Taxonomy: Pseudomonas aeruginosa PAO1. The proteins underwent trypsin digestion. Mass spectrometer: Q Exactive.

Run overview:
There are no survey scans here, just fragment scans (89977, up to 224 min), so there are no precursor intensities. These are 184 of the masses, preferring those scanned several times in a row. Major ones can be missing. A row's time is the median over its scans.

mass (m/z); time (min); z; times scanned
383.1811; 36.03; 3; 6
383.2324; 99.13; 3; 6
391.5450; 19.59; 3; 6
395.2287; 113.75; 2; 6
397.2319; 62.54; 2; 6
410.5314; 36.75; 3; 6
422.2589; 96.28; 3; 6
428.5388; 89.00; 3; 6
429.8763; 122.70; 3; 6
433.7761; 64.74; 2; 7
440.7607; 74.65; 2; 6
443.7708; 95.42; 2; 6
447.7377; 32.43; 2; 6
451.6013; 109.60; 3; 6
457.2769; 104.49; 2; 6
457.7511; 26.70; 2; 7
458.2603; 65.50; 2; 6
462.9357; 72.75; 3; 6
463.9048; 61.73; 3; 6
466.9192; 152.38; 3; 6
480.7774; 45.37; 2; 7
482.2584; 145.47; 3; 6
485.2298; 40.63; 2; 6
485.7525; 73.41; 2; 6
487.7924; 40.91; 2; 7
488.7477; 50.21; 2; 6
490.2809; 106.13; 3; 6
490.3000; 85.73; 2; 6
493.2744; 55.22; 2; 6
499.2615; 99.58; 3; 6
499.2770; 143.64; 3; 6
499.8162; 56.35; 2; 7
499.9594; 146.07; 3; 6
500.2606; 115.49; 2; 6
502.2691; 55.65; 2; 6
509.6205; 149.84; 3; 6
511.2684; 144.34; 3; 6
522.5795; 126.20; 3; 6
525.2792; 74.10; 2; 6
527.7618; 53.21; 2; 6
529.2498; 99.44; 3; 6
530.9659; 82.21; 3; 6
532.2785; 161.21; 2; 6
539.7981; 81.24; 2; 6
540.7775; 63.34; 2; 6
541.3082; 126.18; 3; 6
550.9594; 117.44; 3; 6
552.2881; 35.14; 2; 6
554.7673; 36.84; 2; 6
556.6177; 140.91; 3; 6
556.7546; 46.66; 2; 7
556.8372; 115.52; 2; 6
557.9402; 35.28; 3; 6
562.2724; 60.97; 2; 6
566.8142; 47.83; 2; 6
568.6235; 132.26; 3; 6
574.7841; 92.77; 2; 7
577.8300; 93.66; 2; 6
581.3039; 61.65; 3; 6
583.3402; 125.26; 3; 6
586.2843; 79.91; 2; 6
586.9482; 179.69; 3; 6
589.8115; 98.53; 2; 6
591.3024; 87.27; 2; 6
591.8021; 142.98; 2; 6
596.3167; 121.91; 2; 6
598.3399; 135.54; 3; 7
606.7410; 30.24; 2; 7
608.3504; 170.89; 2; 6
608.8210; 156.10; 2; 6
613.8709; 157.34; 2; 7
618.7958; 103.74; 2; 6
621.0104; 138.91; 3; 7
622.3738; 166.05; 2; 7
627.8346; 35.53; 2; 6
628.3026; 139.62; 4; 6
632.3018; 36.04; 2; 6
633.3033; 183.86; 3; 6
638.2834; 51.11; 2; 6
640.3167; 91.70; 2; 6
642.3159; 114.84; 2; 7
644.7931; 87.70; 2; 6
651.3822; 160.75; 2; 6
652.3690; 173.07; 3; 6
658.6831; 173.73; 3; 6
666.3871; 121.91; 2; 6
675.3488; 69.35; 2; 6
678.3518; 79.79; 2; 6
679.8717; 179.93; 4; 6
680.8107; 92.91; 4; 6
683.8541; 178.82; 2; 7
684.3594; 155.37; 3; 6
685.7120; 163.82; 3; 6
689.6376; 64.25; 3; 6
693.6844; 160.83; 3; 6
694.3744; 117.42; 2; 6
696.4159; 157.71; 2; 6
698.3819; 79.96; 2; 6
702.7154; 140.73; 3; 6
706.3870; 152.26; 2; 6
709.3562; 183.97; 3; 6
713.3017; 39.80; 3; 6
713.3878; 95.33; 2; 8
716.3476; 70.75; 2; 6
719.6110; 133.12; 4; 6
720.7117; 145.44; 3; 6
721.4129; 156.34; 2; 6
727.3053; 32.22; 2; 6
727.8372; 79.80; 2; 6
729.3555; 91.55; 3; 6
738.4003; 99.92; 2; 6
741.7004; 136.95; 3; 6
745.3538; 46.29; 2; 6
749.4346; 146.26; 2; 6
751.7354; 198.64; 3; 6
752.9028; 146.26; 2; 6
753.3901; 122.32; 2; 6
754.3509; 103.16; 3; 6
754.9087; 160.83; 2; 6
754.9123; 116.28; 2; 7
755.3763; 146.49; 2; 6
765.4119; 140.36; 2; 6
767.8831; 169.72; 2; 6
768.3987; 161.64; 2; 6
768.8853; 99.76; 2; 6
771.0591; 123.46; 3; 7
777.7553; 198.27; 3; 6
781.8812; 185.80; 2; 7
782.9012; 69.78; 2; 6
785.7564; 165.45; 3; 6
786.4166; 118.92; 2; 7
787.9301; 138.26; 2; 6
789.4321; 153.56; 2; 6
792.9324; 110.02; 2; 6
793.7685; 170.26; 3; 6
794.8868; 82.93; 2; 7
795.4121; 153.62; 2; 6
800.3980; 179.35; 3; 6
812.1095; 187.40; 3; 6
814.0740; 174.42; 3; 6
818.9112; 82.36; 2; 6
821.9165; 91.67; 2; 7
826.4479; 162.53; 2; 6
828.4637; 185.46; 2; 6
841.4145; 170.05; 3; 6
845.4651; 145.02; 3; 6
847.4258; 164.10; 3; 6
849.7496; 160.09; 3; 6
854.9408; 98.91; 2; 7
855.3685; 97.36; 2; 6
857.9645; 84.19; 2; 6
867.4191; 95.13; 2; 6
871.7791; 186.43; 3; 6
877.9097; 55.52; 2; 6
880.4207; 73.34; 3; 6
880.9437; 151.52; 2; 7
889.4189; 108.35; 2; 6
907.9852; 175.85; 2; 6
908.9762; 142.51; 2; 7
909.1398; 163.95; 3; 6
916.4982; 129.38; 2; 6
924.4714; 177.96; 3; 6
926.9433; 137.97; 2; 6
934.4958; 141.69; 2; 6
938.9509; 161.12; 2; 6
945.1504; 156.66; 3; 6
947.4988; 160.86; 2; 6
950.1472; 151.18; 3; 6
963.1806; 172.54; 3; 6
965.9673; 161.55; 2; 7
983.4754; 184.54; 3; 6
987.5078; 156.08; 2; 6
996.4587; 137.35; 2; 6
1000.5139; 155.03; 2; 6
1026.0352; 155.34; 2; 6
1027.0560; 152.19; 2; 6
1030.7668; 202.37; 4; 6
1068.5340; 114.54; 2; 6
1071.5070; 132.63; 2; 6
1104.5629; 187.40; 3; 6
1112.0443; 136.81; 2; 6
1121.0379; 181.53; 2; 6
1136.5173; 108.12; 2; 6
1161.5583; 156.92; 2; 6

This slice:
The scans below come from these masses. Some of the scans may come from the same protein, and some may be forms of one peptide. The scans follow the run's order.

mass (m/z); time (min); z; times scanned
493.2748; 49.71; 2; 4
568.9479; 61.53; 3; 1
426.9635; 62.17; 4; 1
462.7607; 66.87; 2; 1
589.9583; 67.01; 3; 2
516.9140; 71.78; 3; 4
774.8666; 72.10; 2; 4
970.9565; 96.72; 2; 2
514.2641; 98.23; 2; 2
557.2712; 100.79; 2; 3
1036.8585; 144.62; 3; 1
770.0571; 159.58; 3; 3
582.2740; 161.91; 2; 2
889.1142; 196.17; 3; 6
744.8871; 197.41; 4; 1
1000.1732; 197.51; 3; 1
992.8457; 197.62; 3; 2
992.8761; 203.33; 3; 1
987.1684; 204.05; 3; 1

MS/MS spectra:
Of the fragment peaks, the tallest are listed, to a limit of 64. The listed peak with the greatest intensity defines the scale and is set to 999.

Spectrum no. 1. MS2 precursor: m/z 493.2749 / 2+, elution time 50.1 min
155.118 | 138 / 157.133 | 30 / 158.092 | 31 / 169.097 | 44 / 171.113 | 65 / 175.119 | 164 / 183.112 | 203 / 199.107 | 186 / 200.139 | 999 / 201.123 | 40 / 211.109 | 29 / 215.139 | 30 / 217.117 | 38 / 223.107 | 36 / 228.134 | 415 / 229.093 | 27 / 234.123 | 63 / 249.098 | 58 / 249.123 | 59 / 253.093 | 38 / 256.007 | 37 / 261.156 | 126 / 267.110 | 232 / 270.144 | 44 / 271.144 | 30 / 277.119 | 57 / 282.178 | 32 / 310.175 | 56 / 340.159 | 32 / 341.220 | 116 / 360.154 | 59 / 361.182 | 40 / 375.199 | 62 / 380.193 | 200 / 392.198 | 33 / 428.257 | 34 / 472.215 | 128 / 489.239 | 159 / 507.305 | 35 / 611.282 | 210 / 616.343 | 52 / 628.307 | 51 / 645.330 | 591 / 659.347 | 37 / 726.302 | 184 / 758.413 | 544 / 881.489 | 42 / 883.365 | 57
First choice: NLIGVNNGGK - 99%
Fragment assignments:
171.113  IG internal
200.139  a2
211.109  b2-17
228.134  b2
229.093  NN internal
261.156  y3
341.220  b3
375.199  y4
472.215  y5-17
489.239  y5
628.307  y7-17
645.330  y7
758.413  y8

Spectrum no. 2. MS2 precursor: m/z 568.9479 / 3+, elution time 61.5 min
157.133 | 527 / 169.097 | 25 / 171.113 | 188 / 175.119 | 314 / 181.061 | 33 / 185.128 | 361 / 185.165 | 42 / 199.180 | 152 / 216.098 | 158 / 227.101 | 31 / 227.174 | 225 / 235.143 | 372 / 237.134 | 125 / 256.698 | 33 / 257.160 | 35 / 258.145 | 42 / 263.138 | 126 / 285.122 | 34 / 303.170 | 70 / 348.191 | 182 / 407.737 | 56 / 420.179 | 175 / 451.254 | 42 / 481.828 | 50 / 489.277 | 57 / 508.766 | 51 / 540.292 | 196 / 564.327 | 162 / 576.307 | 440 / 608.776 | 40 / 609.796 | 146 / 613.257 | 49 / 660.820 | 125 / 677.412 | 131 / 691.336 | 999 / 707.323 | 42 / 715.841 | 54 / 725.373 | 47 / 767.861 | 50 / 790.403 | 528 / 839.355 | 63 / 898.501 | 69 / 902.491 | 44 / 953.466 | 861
First choice: GLSQTSDDSHLNFKR - 99%
Fragment assignments:
171.113  b2
175.119  y1
258.145  b3
407.737  y6(2+)
451.254  y7(2+)
508.766  y8(2+)
564.327  y4
609.796  y10(2+)
677.412  y5
715.841  y12-17(2+)
767.861  y13(2+)
Further peaks fit a co-eluting peptide: AIYVDSSQVR [z=2] - b2 185.128, b3 348.191, y4 489.277, y5 576.307, y6 691.336, y7 790.403, y8 953.466

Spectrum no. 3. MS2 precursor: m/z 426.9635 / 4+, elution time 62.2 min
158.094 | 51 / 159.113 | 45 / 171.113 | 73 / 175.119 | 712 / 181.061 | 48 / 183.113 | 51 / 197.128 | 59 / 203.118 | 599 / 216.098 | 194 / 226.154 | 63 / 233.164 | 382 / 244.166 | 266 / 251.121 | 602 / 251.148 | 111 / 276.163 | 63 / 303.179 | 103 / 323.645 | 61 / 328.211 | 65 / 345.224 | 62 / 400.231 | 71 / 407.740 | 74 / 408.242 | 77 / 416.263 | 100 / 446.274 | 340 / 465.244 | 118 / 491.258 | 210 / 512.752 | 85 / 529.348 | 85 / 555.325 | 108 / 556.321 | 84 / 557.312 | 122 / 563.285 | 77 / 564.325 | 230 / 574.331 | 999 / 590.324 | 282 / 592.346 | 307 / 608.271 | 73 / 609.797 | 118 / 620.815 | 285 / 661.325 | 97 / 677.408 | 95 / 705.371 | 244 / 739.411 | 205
Same neutral mass as scan 2, in a different charge state. Shared peaks include that scan's b2, y1, y4, y5, y6(2+) and y10(2+).
First choice: GLSQTSDDSHLNFKR - 90%
Fragment assignments:
158.094  y1-17
171.113  b2
175.119  y1
407.740  y6(2+)
408.242  y6(2+)+i
564.325  y4
609.797  y10(2+)
677.408  y5

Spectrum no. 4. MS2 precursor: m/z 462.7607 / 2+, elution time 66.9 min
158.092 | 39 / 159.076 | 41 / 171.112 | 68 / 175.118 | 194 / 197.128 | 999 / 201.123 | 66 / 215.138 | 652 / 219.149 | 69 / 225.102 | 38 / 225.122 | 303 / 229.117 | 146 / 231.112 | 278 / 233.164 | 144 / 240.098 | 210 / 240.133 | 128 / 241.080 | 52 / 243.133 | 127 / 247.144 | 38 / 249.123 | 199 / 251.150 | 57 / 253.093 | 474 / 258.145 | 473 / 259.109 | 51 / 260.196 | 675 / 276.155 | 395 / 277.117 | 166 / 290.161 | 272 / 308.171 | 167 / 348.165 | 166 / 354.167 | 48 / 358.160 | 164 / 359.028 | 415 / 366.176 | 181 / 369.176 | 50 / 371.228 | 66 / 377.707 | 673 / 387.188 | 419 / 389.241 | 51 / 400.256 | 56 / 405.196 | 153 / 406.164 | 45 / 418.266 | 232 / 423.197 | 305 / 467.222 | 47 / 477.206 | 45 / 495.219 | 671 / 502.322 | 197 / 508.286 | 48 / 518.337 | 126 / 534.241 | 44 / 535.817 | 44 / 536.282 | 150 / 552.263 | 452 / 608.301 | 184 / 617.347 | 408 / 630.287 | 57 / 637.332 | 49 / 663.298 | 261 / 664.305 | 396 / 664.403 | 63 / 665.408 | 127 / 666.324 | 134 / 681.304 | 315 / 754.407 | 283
First choice: GIHDLELK - 99%
Fragment assignments:
171.112  b2
260.196  y2
290.161  b3-18
308.171  b3
358.160  DLE internal
366.176  IHD internal
371.228  y3-18
377.707  y6(2+)
389.241  y3
423.197  b4
495.219  HDLE internal
502.322  y4
508.286  a5
536.282  b5
617.347  y5
754.407  y6

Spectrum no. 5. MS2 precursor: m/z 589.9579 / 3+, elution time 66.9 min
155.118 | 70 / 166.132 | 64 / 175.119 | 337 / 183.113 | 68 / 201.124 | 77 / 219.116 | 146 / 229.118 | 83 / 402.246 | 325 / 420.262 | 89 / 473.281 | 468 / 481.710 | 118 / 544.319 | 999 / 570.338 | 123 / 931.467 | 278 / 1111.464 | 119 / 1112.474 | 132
First choice: IDEEQHSSNALAAGGLR - 90%
Fragment assignments:
175.119  y1
201.124  a2
229.118  b2
402.246  y4
473.281  y5
544.319  y6
1111.464  b10
1112.474  b10+i

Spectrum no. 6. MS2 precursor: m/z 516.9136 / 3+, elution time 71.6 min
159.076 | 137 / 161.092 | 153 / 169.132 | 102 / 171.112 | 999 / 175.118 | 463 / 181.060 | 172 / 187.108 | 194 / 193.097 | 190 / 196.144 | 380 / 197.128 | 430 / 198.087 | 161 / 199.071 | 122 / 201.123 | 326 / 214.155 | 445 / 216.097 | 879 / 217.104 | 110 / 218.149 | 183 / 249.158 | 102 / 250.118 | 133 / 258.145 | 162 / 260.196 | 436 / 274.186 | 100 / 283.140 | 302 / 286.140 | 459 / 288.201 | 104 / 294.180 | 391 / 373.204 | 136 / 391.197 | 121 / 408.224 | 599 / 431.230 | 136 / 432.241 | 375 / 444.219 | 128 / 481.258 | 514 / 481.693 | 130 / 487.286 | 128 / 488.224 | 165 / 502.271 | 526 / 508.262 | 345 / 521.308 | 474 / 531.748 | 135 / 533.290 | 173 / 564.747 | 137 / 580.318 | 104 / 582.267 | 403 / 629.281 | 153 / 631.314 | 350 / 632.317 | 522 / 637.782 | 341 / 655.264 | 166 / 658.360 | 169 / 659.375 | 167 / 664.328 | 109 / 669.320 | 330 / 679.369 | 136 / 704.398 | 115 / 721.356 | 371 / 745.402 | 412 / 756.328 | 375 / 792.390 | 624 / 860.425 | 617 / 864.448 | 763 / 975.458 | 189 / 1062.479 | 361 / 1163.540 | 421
Relative to scan 2, the neutral mass is about 156.10 Da lighter. Shared peaks include that scan's b2 and b3. Moved by the same mass, divided by the ion's charge: that scan's y4 to 408.224 (y3 here), y5 to 521.308 (y4 here), y7(2+) to 373.204 (y6(2+) here), y10(2+) to 531.748 (y9(2+) here).
First choice: GLSQTSDDSHLNFK - 99%
Fragment assignments:
171.112  b2
258.145  b3
294.180  y2
373.204  y6(2+)
391.197  y3-17
408.224  y3
488.224  y8(2+)
521.308  y4
531.748  y9(2+)
582.267  y10(2+)
637.782  y11-17(2+)
658.360  y5
745.402  y6
860.425  y7
975.458  y8
1062.479  y9
1163.540  y10

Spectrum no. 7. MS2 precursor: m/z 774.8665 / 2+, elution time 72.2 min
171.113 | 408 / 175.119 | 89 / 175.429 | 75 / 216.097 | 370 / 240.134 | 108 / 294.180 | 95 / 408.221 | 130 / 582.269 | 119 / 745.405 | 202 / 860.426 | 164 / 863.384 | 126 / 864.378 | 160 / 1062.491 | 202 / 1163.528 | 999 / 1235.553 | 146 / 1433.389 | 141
The same neutral mass as scan 6, at another charge. The peaks in common include scan 6's b2, y2, y3, y6, y7, y9, y10 and y10(2+).
First choice: GLSQTSDDSHLNFK - 99%
Fragment assignments:
171.113  b2
216.097  SQ internal
240.134  b3-18
294.180  y2
408.221  y3
582.269  y10(2+)
745.405  y6
860.426  y7
1062.491  y9
1163.528  y10

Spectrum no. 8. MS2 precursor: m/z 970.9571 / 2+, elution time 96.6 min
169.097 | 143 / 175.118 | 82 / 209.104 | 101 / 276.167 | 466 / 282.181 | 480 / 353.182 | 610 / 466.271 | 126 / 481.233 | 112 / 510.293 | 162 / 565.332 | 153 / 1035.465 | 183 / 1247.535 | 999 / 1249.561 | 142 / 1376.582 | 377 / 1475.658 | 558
First choice: PSPAIVEPDGELSEEDTR - 90%
Fragment assignments:
169.097  PA internal
175.118  y1
276.167  y2
282.181  PAI internal
353.182  b4
466.271  b5
510.293  PAIVE internal
565.332  b6
1035.465  y9
1247.535  y11
1376.582  y12
1475.658  y13

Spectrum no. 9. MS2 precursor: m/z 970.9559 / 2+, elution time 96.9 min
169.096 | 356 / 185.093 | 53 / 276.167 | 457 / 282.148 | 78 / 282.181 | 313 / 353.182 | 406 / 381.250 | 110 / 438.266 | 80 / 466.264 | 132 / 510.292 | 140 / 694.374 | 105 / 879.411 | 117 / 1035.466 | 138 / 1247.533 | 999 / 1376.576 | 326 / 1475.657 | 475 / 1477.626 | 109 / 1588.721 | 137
Same precursor as scan 8 and at about the same time. The peaks in common include scan 8's b4, b5, y2, y9, y11, y12 and y13.
First choice: PSPAIVEPDGELSEEDTR - 90%
Fragment assignments:
169.096  PA internal
185.093  b2
276.167  y2
282.148  b3
282.181  PAI internal
353.182  b4
381.250  PAIV internal
466.264  b5
510.292  PAIVE internal
694.374  b7
1035.466  y9
1247.533  y11
1376.576  y12
1475.657  y13
1588.721  y14

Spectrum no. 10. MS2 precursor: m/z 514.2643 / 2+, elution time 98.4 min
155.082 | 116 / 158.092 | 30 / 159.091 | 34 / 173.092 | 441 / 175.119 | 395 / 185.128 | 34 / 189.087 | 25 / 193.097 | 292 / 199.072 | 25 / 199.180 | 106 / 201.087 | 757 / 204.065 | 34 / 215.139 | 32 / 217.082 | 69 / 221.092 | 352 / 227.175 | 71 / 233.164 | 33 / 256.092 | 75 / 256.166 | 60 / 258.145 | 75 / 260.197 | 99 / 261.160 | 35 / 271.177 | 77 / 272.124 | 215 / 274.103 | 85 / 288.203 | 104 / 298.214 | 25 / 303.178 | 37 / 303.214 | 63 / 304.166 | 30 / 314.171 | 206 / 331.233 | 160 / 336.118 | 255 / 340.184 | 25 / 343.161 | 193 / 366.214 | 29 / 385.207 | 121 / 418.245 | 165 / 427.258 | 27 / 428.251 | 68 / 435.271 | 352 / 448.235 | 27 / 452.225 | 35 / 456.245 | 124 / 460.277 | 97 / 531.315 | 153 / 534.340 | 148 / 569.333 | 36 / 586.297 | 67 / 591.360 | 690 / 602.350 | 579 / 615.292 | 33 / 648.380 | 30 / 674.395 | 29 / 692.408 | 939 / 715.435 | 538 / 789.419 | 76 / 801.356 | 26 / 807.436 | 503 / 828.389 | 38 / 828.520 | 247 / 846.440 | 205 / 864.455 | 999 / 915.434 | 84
First choice: YGDTGVFLR - 99%
Fragment assignments:
158.092  y1-17
175.119  y1
189.087  DT-28 internal
193.097  a2
199.072  DT-18 internal
217.082  DT internal
221.092  b2
233.164  FL-28 internal
256.092  GDT-18 internal
258.145  TGV internal
261.160  FL internal
271.177  y2-17
274.103  GDT internal
288.203  y2
304.166  GVF internal
336.118  b3
418.245  y3-17
435.271  y3
534.340  y4
591.360  y5
674.395  y6-18
692.408  y6
789.419  y7-18
807.436  y7
846.440  y8-18
864.455  y8
Further peaks fit a co-eluting peptide: AEILAAEALK [z=2] - b2 201.087, y2 260.197, b3 314.171, y3 331.233, b4 427.258, y4 460.277, y5 531.315, y6 602.350, y7 715.435, y8 828.520

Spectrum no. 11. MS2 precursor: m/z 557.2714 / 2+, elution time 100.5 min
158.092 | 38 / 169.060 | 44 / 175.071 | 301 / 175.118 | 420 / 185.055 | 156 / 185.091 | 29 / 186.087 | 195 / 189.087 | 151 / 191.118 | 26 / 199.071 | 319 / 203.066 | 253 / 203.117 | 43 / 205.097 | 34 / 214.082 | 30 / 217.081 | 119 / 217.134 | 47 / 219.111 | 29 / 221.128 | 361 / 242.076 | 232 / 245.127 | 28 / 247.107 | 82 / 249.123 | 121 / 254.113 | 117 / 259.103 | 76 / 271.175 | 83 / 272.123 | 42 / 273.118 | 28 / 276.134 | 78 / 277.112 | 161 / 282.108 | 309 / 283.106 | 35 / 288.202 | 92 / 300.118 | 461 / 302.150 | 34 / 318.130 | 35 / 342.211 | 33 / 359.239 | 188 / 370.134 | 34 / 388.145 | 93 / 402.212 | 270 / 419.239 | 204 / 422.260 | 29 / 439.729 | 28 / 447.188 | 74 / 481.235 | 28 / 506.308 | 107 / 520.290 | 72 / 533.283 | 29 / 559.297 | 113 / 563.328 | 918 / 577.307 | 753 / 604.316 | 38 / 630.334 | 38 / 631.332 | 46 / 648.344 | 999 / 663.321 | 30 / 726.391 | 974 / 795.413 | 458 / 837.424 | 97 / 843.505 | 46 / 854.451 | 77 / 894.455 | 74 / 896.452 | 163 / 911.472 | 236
First choice: DSGQYGFALR - 99%
Fragment assignments:
158.092  y1-17
175.071  a2
175.118  y1
185.055  b2-18
186.087  GQ internal
191.118  FA-28 internal
203.066  b2
205.097  GF internal
219.111  FA internal
242.076  b3-18
271.175  y2-17
273.118  SGQ internal
276.134  GFA internal
288.202  y2
342.211  y3-17
359.239  y3
370.134  b4-18
388.145  b4
506.308  y4
563.328  y5
726.391  y6
837.424  y7-17
854.451  y7
911.472  y8

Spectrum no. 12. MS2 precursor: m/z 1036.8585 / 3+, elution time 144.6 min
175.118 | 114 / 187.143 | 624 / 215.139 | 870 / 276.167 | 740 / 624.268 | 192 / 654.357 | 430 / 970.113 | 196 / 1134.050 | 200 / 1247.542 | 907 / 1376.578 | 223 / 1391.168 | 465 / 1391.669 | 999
Against scan 8, the neutral mass is about 1167.65 Da heavier. Recurring here: scan 8's y1, y2, y11 and y12.
First choice: TLLPFSGQPARPSPAIVEPDGELSEEDTR - 60%
Fragment assignments:
175.118  y1
187.143  a2
215.139  b2
276.167  y2
624.268  y11(2+)
1247.542  y11
1376.578  y12
1391.168  y26(2+)
1391.669  y26(2+)+i

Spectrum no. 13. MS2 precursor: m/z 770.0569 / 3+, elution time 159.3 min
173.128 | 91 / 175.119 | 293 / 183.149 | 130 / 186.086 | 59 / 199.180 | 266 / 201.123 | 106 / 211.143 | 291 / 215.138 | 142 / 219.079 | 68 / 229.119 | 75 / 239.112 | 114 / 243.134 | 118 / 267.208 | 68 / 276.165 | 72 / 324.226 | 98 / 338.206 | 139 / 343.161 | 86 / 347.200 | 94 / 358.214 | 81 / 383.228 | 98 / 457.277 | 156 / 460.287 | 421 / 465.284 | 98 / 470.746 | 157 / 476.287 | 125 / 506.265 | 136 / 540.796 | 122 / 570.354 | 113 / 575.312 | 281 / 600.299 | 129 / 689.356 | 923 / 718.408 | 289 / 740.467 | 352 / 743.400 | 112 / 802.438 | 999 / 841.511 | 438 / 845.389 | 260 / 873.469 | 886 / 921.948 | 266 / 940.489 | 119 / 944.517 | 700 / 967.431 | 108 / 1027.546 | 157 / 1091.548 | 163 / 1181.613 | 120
First choice: LPIFSGQGASASTM[Oxidation]AAINDLATR - 99%
Fragment assignments:
175.119  y1
183.149  a2
186.086  GQ internal
201.123  DL-28 internal
211.143  b2
219.079  M[Oxidation]A internal
229.119  DL internal
276.165  y2
324.226  b3
343.161  IND internal
347.200  y3
358.214  PIF internal
460.287  y4
575.312  y5
689.356  y6
743.400  b7
802.438  y7
873.469  y8
940.489  b10-18
944.517  y9
1027.546  y10-64
1091.548  y10

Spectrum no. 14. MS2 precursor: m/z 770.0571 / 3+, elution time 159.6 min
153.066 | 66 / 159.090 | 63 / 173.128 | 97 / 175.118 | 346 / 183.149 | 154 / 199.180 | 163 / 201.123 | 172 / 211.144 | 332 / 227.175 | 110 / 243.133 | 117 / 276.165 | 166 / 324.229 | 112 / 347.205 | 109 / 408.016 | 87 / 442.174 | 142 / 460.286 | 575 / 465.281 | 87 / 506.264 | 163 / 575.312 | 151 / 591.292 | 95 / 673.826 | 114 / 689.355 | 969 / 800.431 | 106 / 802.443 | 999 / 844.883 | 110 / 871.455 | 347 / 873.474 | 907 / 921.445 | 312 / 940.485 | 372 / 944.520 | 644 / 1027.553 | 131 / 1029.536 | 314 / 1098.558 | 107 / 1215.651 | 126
The same precursor as scan 13 and at about the same time. Shared peaks include scan 13's y2, y3, y4, y5, y6, y7, y8 and y9.
First choice: LPIFSGQGASASTM[Oxidation]AAINDLATR - 99%
Fragment assignments:
175.118  y1
183.149  a2
211.144  b2
276.165  y2
324.229  b3
347.205  y3
460.286  y4
575.312  y5
689.355  y6
800.431  b8
802.443  y7
871.455  b9
873.474  y8
940.485  b10-18
944.520  y9
1027.553  y10-64
1029.536  b11
1098.558  b12-18

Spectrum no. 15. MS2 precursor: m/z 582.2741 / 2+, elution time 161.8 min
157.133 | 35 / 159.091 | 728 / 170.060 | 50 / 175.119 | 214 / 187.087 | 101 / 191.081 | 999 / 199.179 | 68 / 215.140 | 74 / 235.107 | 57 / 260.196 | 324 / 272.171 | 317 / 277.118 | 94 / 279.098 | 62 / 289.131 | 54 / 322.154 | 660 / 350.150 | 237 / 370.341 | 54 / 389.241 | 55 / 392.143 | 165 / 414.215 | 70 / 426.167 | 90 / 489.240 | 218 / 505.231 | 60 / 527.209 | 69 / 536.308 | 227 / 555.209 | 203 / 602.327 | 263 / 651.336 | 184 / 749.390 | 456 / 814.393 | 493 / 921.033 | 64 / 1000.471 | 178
First choice: YWYDFELK - 99%
Fragment assignments:
159.091  immonium W
260.196  y2
277.118  FE internal
279.098  YD internal
322.154  a2
350.150  b2
389.241  y3
392.143  DFE internal
426.167  YDF internal
505.231  DFEL internal
536.308  y4
555.209  YDFE internal
651.336  y5
814.393  y6
1000.471  y7

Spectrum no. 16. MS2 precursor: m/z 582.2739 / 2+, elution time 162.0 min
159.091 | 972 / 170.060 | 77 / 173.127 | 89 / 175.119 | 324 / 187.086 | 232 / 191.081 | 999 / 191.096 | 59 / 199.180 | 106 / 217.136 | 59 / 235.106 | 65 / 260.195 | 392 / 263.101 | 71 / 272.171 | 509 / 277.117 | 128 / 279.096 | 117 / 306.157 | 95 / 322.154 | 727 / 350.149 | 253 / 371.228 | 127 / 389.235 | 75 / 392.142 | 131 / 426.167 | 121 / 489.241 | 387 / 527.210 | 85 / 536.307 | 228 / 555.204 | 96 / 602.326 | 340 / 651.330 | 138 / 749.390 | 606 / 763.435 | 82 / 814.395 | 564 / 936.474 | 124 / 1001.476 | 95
The same precursor as scan 15 and at about the same time. Recurring here: that scan's b2, y2, y3, y4, y5 and y6.
First choice: YWYDFELK - 99%
Fragment assignments:
159.091  immonium W
235.106  DF-28 internal
260.195  y2
263.101  DF internal
277.117  FE internal
279.096  YD internal
322.154  a2
350.149  b2
371.228  y3-18
389.235  y3
392.142  DFE internal
426.167  YDF internal
536.307  y4
555.204  YDFE internal
651.330  y5
814.395  y6

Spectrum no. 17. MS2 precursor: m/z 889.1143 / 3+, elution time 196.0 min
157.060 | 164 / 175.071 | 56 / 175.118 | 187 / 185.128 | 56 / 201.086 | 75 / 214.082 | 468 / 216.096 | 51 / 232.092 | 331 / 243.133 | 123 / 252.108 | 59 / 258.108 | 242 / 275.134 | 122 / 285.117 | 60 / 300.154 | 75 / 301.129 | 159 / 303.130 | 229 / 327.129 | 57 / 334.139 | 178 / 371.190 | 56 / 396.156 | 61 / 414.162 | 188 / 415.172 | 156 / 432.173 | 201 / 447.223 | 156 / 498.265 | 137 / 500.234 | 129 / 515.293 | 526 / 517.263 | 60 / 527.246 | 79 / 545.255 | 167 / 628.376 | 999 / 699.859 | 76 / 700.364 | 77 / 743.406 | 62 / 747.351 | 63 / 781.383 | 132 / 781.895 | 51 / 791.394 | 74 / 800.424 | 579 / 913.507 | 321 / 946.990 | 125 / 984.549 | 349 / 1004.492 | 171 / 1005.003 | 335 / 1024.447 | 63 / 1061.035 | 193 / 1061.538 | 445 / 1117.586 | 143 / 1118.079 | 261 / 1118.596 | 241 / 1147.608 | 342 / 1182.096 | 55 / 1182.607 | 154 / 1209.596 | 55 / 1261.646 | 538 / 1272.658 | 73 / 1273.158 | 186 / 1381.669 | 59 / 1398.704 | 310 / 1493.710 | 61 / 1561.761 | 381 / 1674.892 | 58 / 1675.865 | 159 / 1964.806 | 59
First choice: SSGAELLDAFIYHNYAIGDLPGSVR - 99%
Fragment assignments:
157.060  b2-18
175.071  b2
175.118  y1
185.128  AI internal
201.086  AE internal
214.082  b3-18
216.096  SGA internal
232.092  b3
243.133  EL internal
252.108  HN internal
258.108  GAE internal
275.134  a4
285.117  b4-18
300.154  LDA internal
301.129  YH internal
303.130  b4
334.139  DAF internal
371.190  GAEL internal
414.162  b5-18
415.172  YHN internal
432.173  b5
447.223  LDAF internal
498.265  y5-17
515.293  y5
517.263  a6
527.246  b6-18
545.255  b6
628.376  y6
699.859  y13(2+)
700.364  y13(2+)+i
743.406  y7
781.383  y14(2+)
800.424  y8
913.507  y9
946.990  y17(2+)
984.549  y10
1004.492  y18(2+)
1061.035  y19(2+)
1061.538  y19(2+)+i
1117.586  y20(2+)
1118.079  y20(2+)+i
1147.608  y11
1182.096  y21(2+)
1261.646  y12
1381.669  y13-17
1398.704  y13
1561.761  y14

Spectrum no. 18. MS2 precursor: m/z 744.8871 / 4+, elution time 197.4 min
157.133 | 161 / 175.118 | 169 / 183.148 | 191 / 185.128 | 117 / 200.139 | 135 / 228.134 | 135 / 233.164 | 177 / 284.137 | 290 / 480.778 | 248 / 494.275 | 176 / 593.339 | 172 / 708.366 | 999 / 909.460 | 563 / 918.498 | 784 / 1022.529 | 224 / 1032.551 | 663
First choice: QVVNWGESTFIQNGISAINPIDVTAFR - 90%
Fragment assignments:
157.133  AI-28 internal
175.118  y1
185.128  AI internal
200.139  a2
228.134  b2
494.275  y4
593.339  y5
708.366  y6
918.498  y8
1032.551  y9

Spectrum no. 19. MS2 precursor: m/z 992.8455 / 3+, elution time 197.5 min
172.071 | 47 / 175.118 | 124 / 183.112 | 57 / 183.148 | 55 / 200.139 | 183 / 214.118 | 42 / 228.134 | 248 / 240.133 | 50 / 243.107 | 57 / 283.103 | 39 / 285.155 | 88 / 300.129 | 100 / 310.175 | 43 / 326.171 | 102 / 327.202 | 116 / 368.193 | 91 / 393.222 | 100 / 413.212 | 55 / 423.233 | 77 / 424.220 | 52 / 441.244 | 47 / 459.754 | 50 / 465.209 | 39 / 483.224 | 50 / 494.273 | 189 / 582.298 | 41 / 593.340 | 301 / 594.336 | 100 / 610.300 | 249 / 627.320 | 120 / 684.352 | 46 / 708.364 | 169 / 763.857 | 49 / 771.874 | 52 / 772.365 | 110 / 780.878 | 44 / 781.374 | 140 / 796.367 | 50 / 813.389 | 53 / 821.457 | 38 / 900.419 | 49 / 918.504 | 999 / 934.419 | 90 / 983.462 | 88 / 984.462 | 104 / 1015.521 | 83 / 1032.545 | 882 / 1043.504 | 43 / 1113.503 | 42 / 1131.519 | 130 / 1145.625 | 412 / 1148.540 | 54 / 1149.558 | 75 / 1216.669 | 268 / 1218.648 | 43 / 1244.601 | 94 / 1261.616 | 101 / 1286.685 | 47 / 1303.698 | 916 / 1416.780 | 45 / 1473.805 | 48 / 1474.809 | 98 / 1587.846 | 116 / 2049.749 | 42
The same neutral mass as scan 18, in a different charge state and at about the same time. Recurring here: scan 18's b2, y1, y4, y5, y6, y8 and y9.
First choice: QVVNWGESTFIQNGISAINPIDVTAFR - 99%
Fragment assignments:
172.071  NG internal
175.118  y1
200.139  a2
214.118  VN internal
228.134  b2
243.107  QN internal
285.155  NGI internal
300.129  QNG internal
310.175  b3-17
326.171  PID internal
327.202  b3
393.222  y3
413.212  IQNG internal
423.233  b4-18
424.220  b4-17
441.244  b4
459.754  y8(2+)
494.273  y4
593.340  y5
610.300  b5-17
627.320  b5
684.352  b6
708.364  y6
796.367  b7-17
813.389  b7
821.457  y7
900.419  b8
918.504  y8
983.462  b9-18
984.462  b9-18+i
1015.521  y9-17
1032.545  y9
1131.519  b10-17
1145.625  y10
1148.540  b10
1216.669  y11
1244.601  b11-17
1261.616  b11
1286.685  y12-17
1303.698  y12
1416.780  y13
1473.805  y14
1587.846  y15

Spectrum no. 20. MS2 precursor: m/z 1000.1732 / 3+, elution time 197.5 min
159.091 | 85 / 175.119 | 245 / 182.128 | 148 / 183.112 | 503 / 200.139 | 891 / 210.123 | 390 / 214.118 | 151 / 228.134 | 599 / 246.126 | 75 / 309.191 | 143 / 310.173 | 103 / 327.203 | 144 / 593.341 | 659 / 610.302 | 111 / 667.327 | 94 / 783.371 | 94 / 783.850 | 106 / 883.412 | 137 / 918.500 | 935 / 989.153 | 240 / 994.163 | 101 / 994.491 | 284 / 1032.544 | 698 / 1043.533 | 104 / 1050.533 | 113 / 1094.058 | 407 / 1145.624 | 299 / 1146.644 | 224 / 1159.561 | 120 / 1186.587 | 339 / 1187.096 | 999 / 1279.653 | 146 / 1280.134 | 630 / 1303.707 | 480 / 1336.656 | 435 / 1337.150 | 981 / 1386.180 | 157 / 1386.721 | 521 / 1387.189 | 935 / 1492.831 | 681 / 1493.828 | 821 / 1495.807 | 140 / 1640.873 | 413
First choice: QVVNWGESTFIQNGISAINPIDVTAFR and a sodium ion in place of a proton (+21.982 Da), position not fixed by the fragments - 40%
Fragment assignments:
159.091  immonium W
175.119  y1
200.139  a2
210.123  b2-18
214.118  VN internal
228.134  b2
309.191  b3-18
310.173  b3-17
327.203  b3
593.341  y5
610.302  b5-17
667.327  b6-17
918.500  y8
994.163  precursor-18(3+)
994.491  precursor-17(3+)
1032.544  y9
1145.624  y10
1186.587  y22(2+)
1279.653  y23(2+)
1303.707  y12
1336.656  y24(2+)
1337.150  y24(2+)+i
1386.180  y25(2+)

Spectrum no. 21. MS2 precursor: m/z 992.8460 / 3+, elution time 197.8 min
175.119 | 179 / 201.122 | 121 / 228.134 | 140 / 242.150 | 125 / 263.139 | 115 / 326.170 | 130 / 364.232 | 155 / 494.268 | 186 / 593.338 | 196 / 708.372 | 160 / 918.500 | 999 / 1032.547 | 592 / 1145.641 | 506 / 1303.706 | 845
Same precursor as scan 19 and at about the same time. Recurring here: scan 19's y1, y4, y5, y6, y8, y9, y10 and y12.
First choice: QVVNWGESTFIQNGISAINPIDVTAFR - 90%
Fragment assignments:
175.119  y1
201.122  IS internal
228.134  b2
242.150  IQ internal
326.170  PID internal
494.268  y4
593.338  y5
708.372  y6
918.500  y8
1032.547  y9
1145.641  y10
1303.706  y12

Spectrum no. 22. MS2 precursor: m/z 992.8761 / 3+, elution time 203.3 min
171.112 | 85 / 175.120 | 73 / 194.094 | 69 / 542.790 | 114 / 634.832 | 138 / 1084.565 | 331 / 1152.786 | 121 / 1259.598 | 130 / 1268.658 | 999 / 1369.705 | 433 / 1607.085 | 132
First choice: ASINLLNNVLAGAGLSVTPSPWDEGILVR - 60%
Fragment assignments:
171.112  GL internal
175.120  y1
542.790  y9(2+)
634.832  y11(2+)
1084.565  y9
1268.658  y11
1369.705  y12

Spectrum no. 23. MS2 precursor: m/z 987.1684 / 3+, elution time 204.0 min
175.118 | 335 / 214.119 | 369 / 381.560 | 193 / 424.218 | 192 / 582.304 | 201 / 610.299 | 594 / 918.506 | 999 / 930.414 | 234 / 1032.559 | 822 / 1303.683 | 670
Relative to scan 19, the neutral mass is about 17.03 Da lighter. Recurring here: that scan's y1, y8, y9 and y12. Moved by the same mass: scan 19's b4 to 424.218, b5 to 610.299.
First choice: [Gln->pyro-Glu]-QVVNWGESTFIQNGISAINPIDVTAFR - 60%
Fragment assignments:
175.118  y1
214.119  VN internal
424.218  b4
582.304  a5
610.299  b5
918.506  y8
1032.559  y9
1303.683  y12

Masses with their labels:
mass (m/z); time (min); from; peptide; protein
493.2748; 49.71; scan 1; NLIGVNNGGK; DUF1302 domain-containing protein (Q9HX90)
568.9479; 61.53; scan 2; GLSQTSDDSHLNFKR; DUF1302 domain-containing protein (Q9HX90)
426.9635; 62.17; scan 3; GLSQTSDDSHLNFKR; DUF1302 domain-containing protein (Q9HX90)
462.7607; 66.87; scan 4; GIHDLELK; DUF1302 domain-containing protein (Q9HX90)
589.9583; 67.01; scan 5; IDEEQHSSNALAAGGLR; coq7
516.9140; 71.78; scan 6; GLSQTSDDSHLNFK; DUF1302 domain-containing protein (Q9HX90)
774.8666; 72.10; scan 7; GLSQTSDDSHLNFK; DUF1302 domain-containing protein (Q9HX90)
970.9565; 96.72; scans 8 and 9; PSPAIVEPDGELSEEDTR; coq7
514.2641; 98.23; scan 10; YGDTGVFLR; DUF1302 domain-containing protein (Q9HX90)
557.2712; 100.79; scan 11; DSGQYGFALR; DUF1302 domain-containing protein (Q9HX90)
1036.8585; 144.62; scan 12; TLLPFSGQPARPSPAIVEPDGELSEEDTR (uncertain); coq7, if the peptide is right
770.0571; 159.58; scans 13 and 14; LPIFSGQGASASTM[Oxidation]AAINDLATR; DUF1302 domain-containing protein (Q9HX90)
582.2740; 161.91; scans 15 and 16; YWYDFELK; DUF1302 domain-containing protein (Q9HX90)
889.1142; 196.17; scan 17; SSGAELLDAFIYHNYAIGDLPGSVR; DUF1302 domain-containing protein (Q9HX90)
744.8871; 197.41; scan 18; QVVNWGESTFIQNGISAINPIDVTAFR; DUF1302 domain-containing protein (Q9HX90)
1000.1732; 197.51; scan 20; QVVNWGESTFIQNGISAINPIDVTAFR plus a sodium ion in place of a proton (+21.982 Da), site not determined (only a guess); DUF1302 domain-containing protein (Q9HX90), if the peptide is right
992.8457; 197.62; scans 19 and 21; QVVNWGESTFIQNGISAINPIDVTAFR; DUF1302 domain-containing protein (Q9HX90)
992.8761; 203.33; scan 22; ASINLLNNVLAGAGLSVTPSPWDEGILVR (uncertain); DUF1302 domain-containing protein (Q9HX90), if the peptide is right
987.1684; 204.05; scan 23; [Gln->pyro-Glu]-QVVNWGESTFIQNGISAINPIDVTAFR (uncertain); DUF1302 domain-containing protein (Q9HX90), if the peptide is right

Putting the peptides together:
- Scans 1, 2, 3, 4, 6, 7, 10, 11, 13, 14, 15, 16, 17, 18, 19 and 21: 10 peptides of DUF1302 domain-containing protein (PA3923, Q9HX90). These scans cover residues 59-83, 93-109, 112-119, 139-163, 167-193, 300-309 and 330-352 of its 641 residues. Scans 20, 22 and 23 may belong here too.
- Scans 5, 8 and 9: 2 peptides of 3-demethoxyubiquinol 3-hydroxylase (coq7, Q9I5R6). These scans cover residues 34-51 and 176-192 of its 215 residues. Scan 12 may belong here too.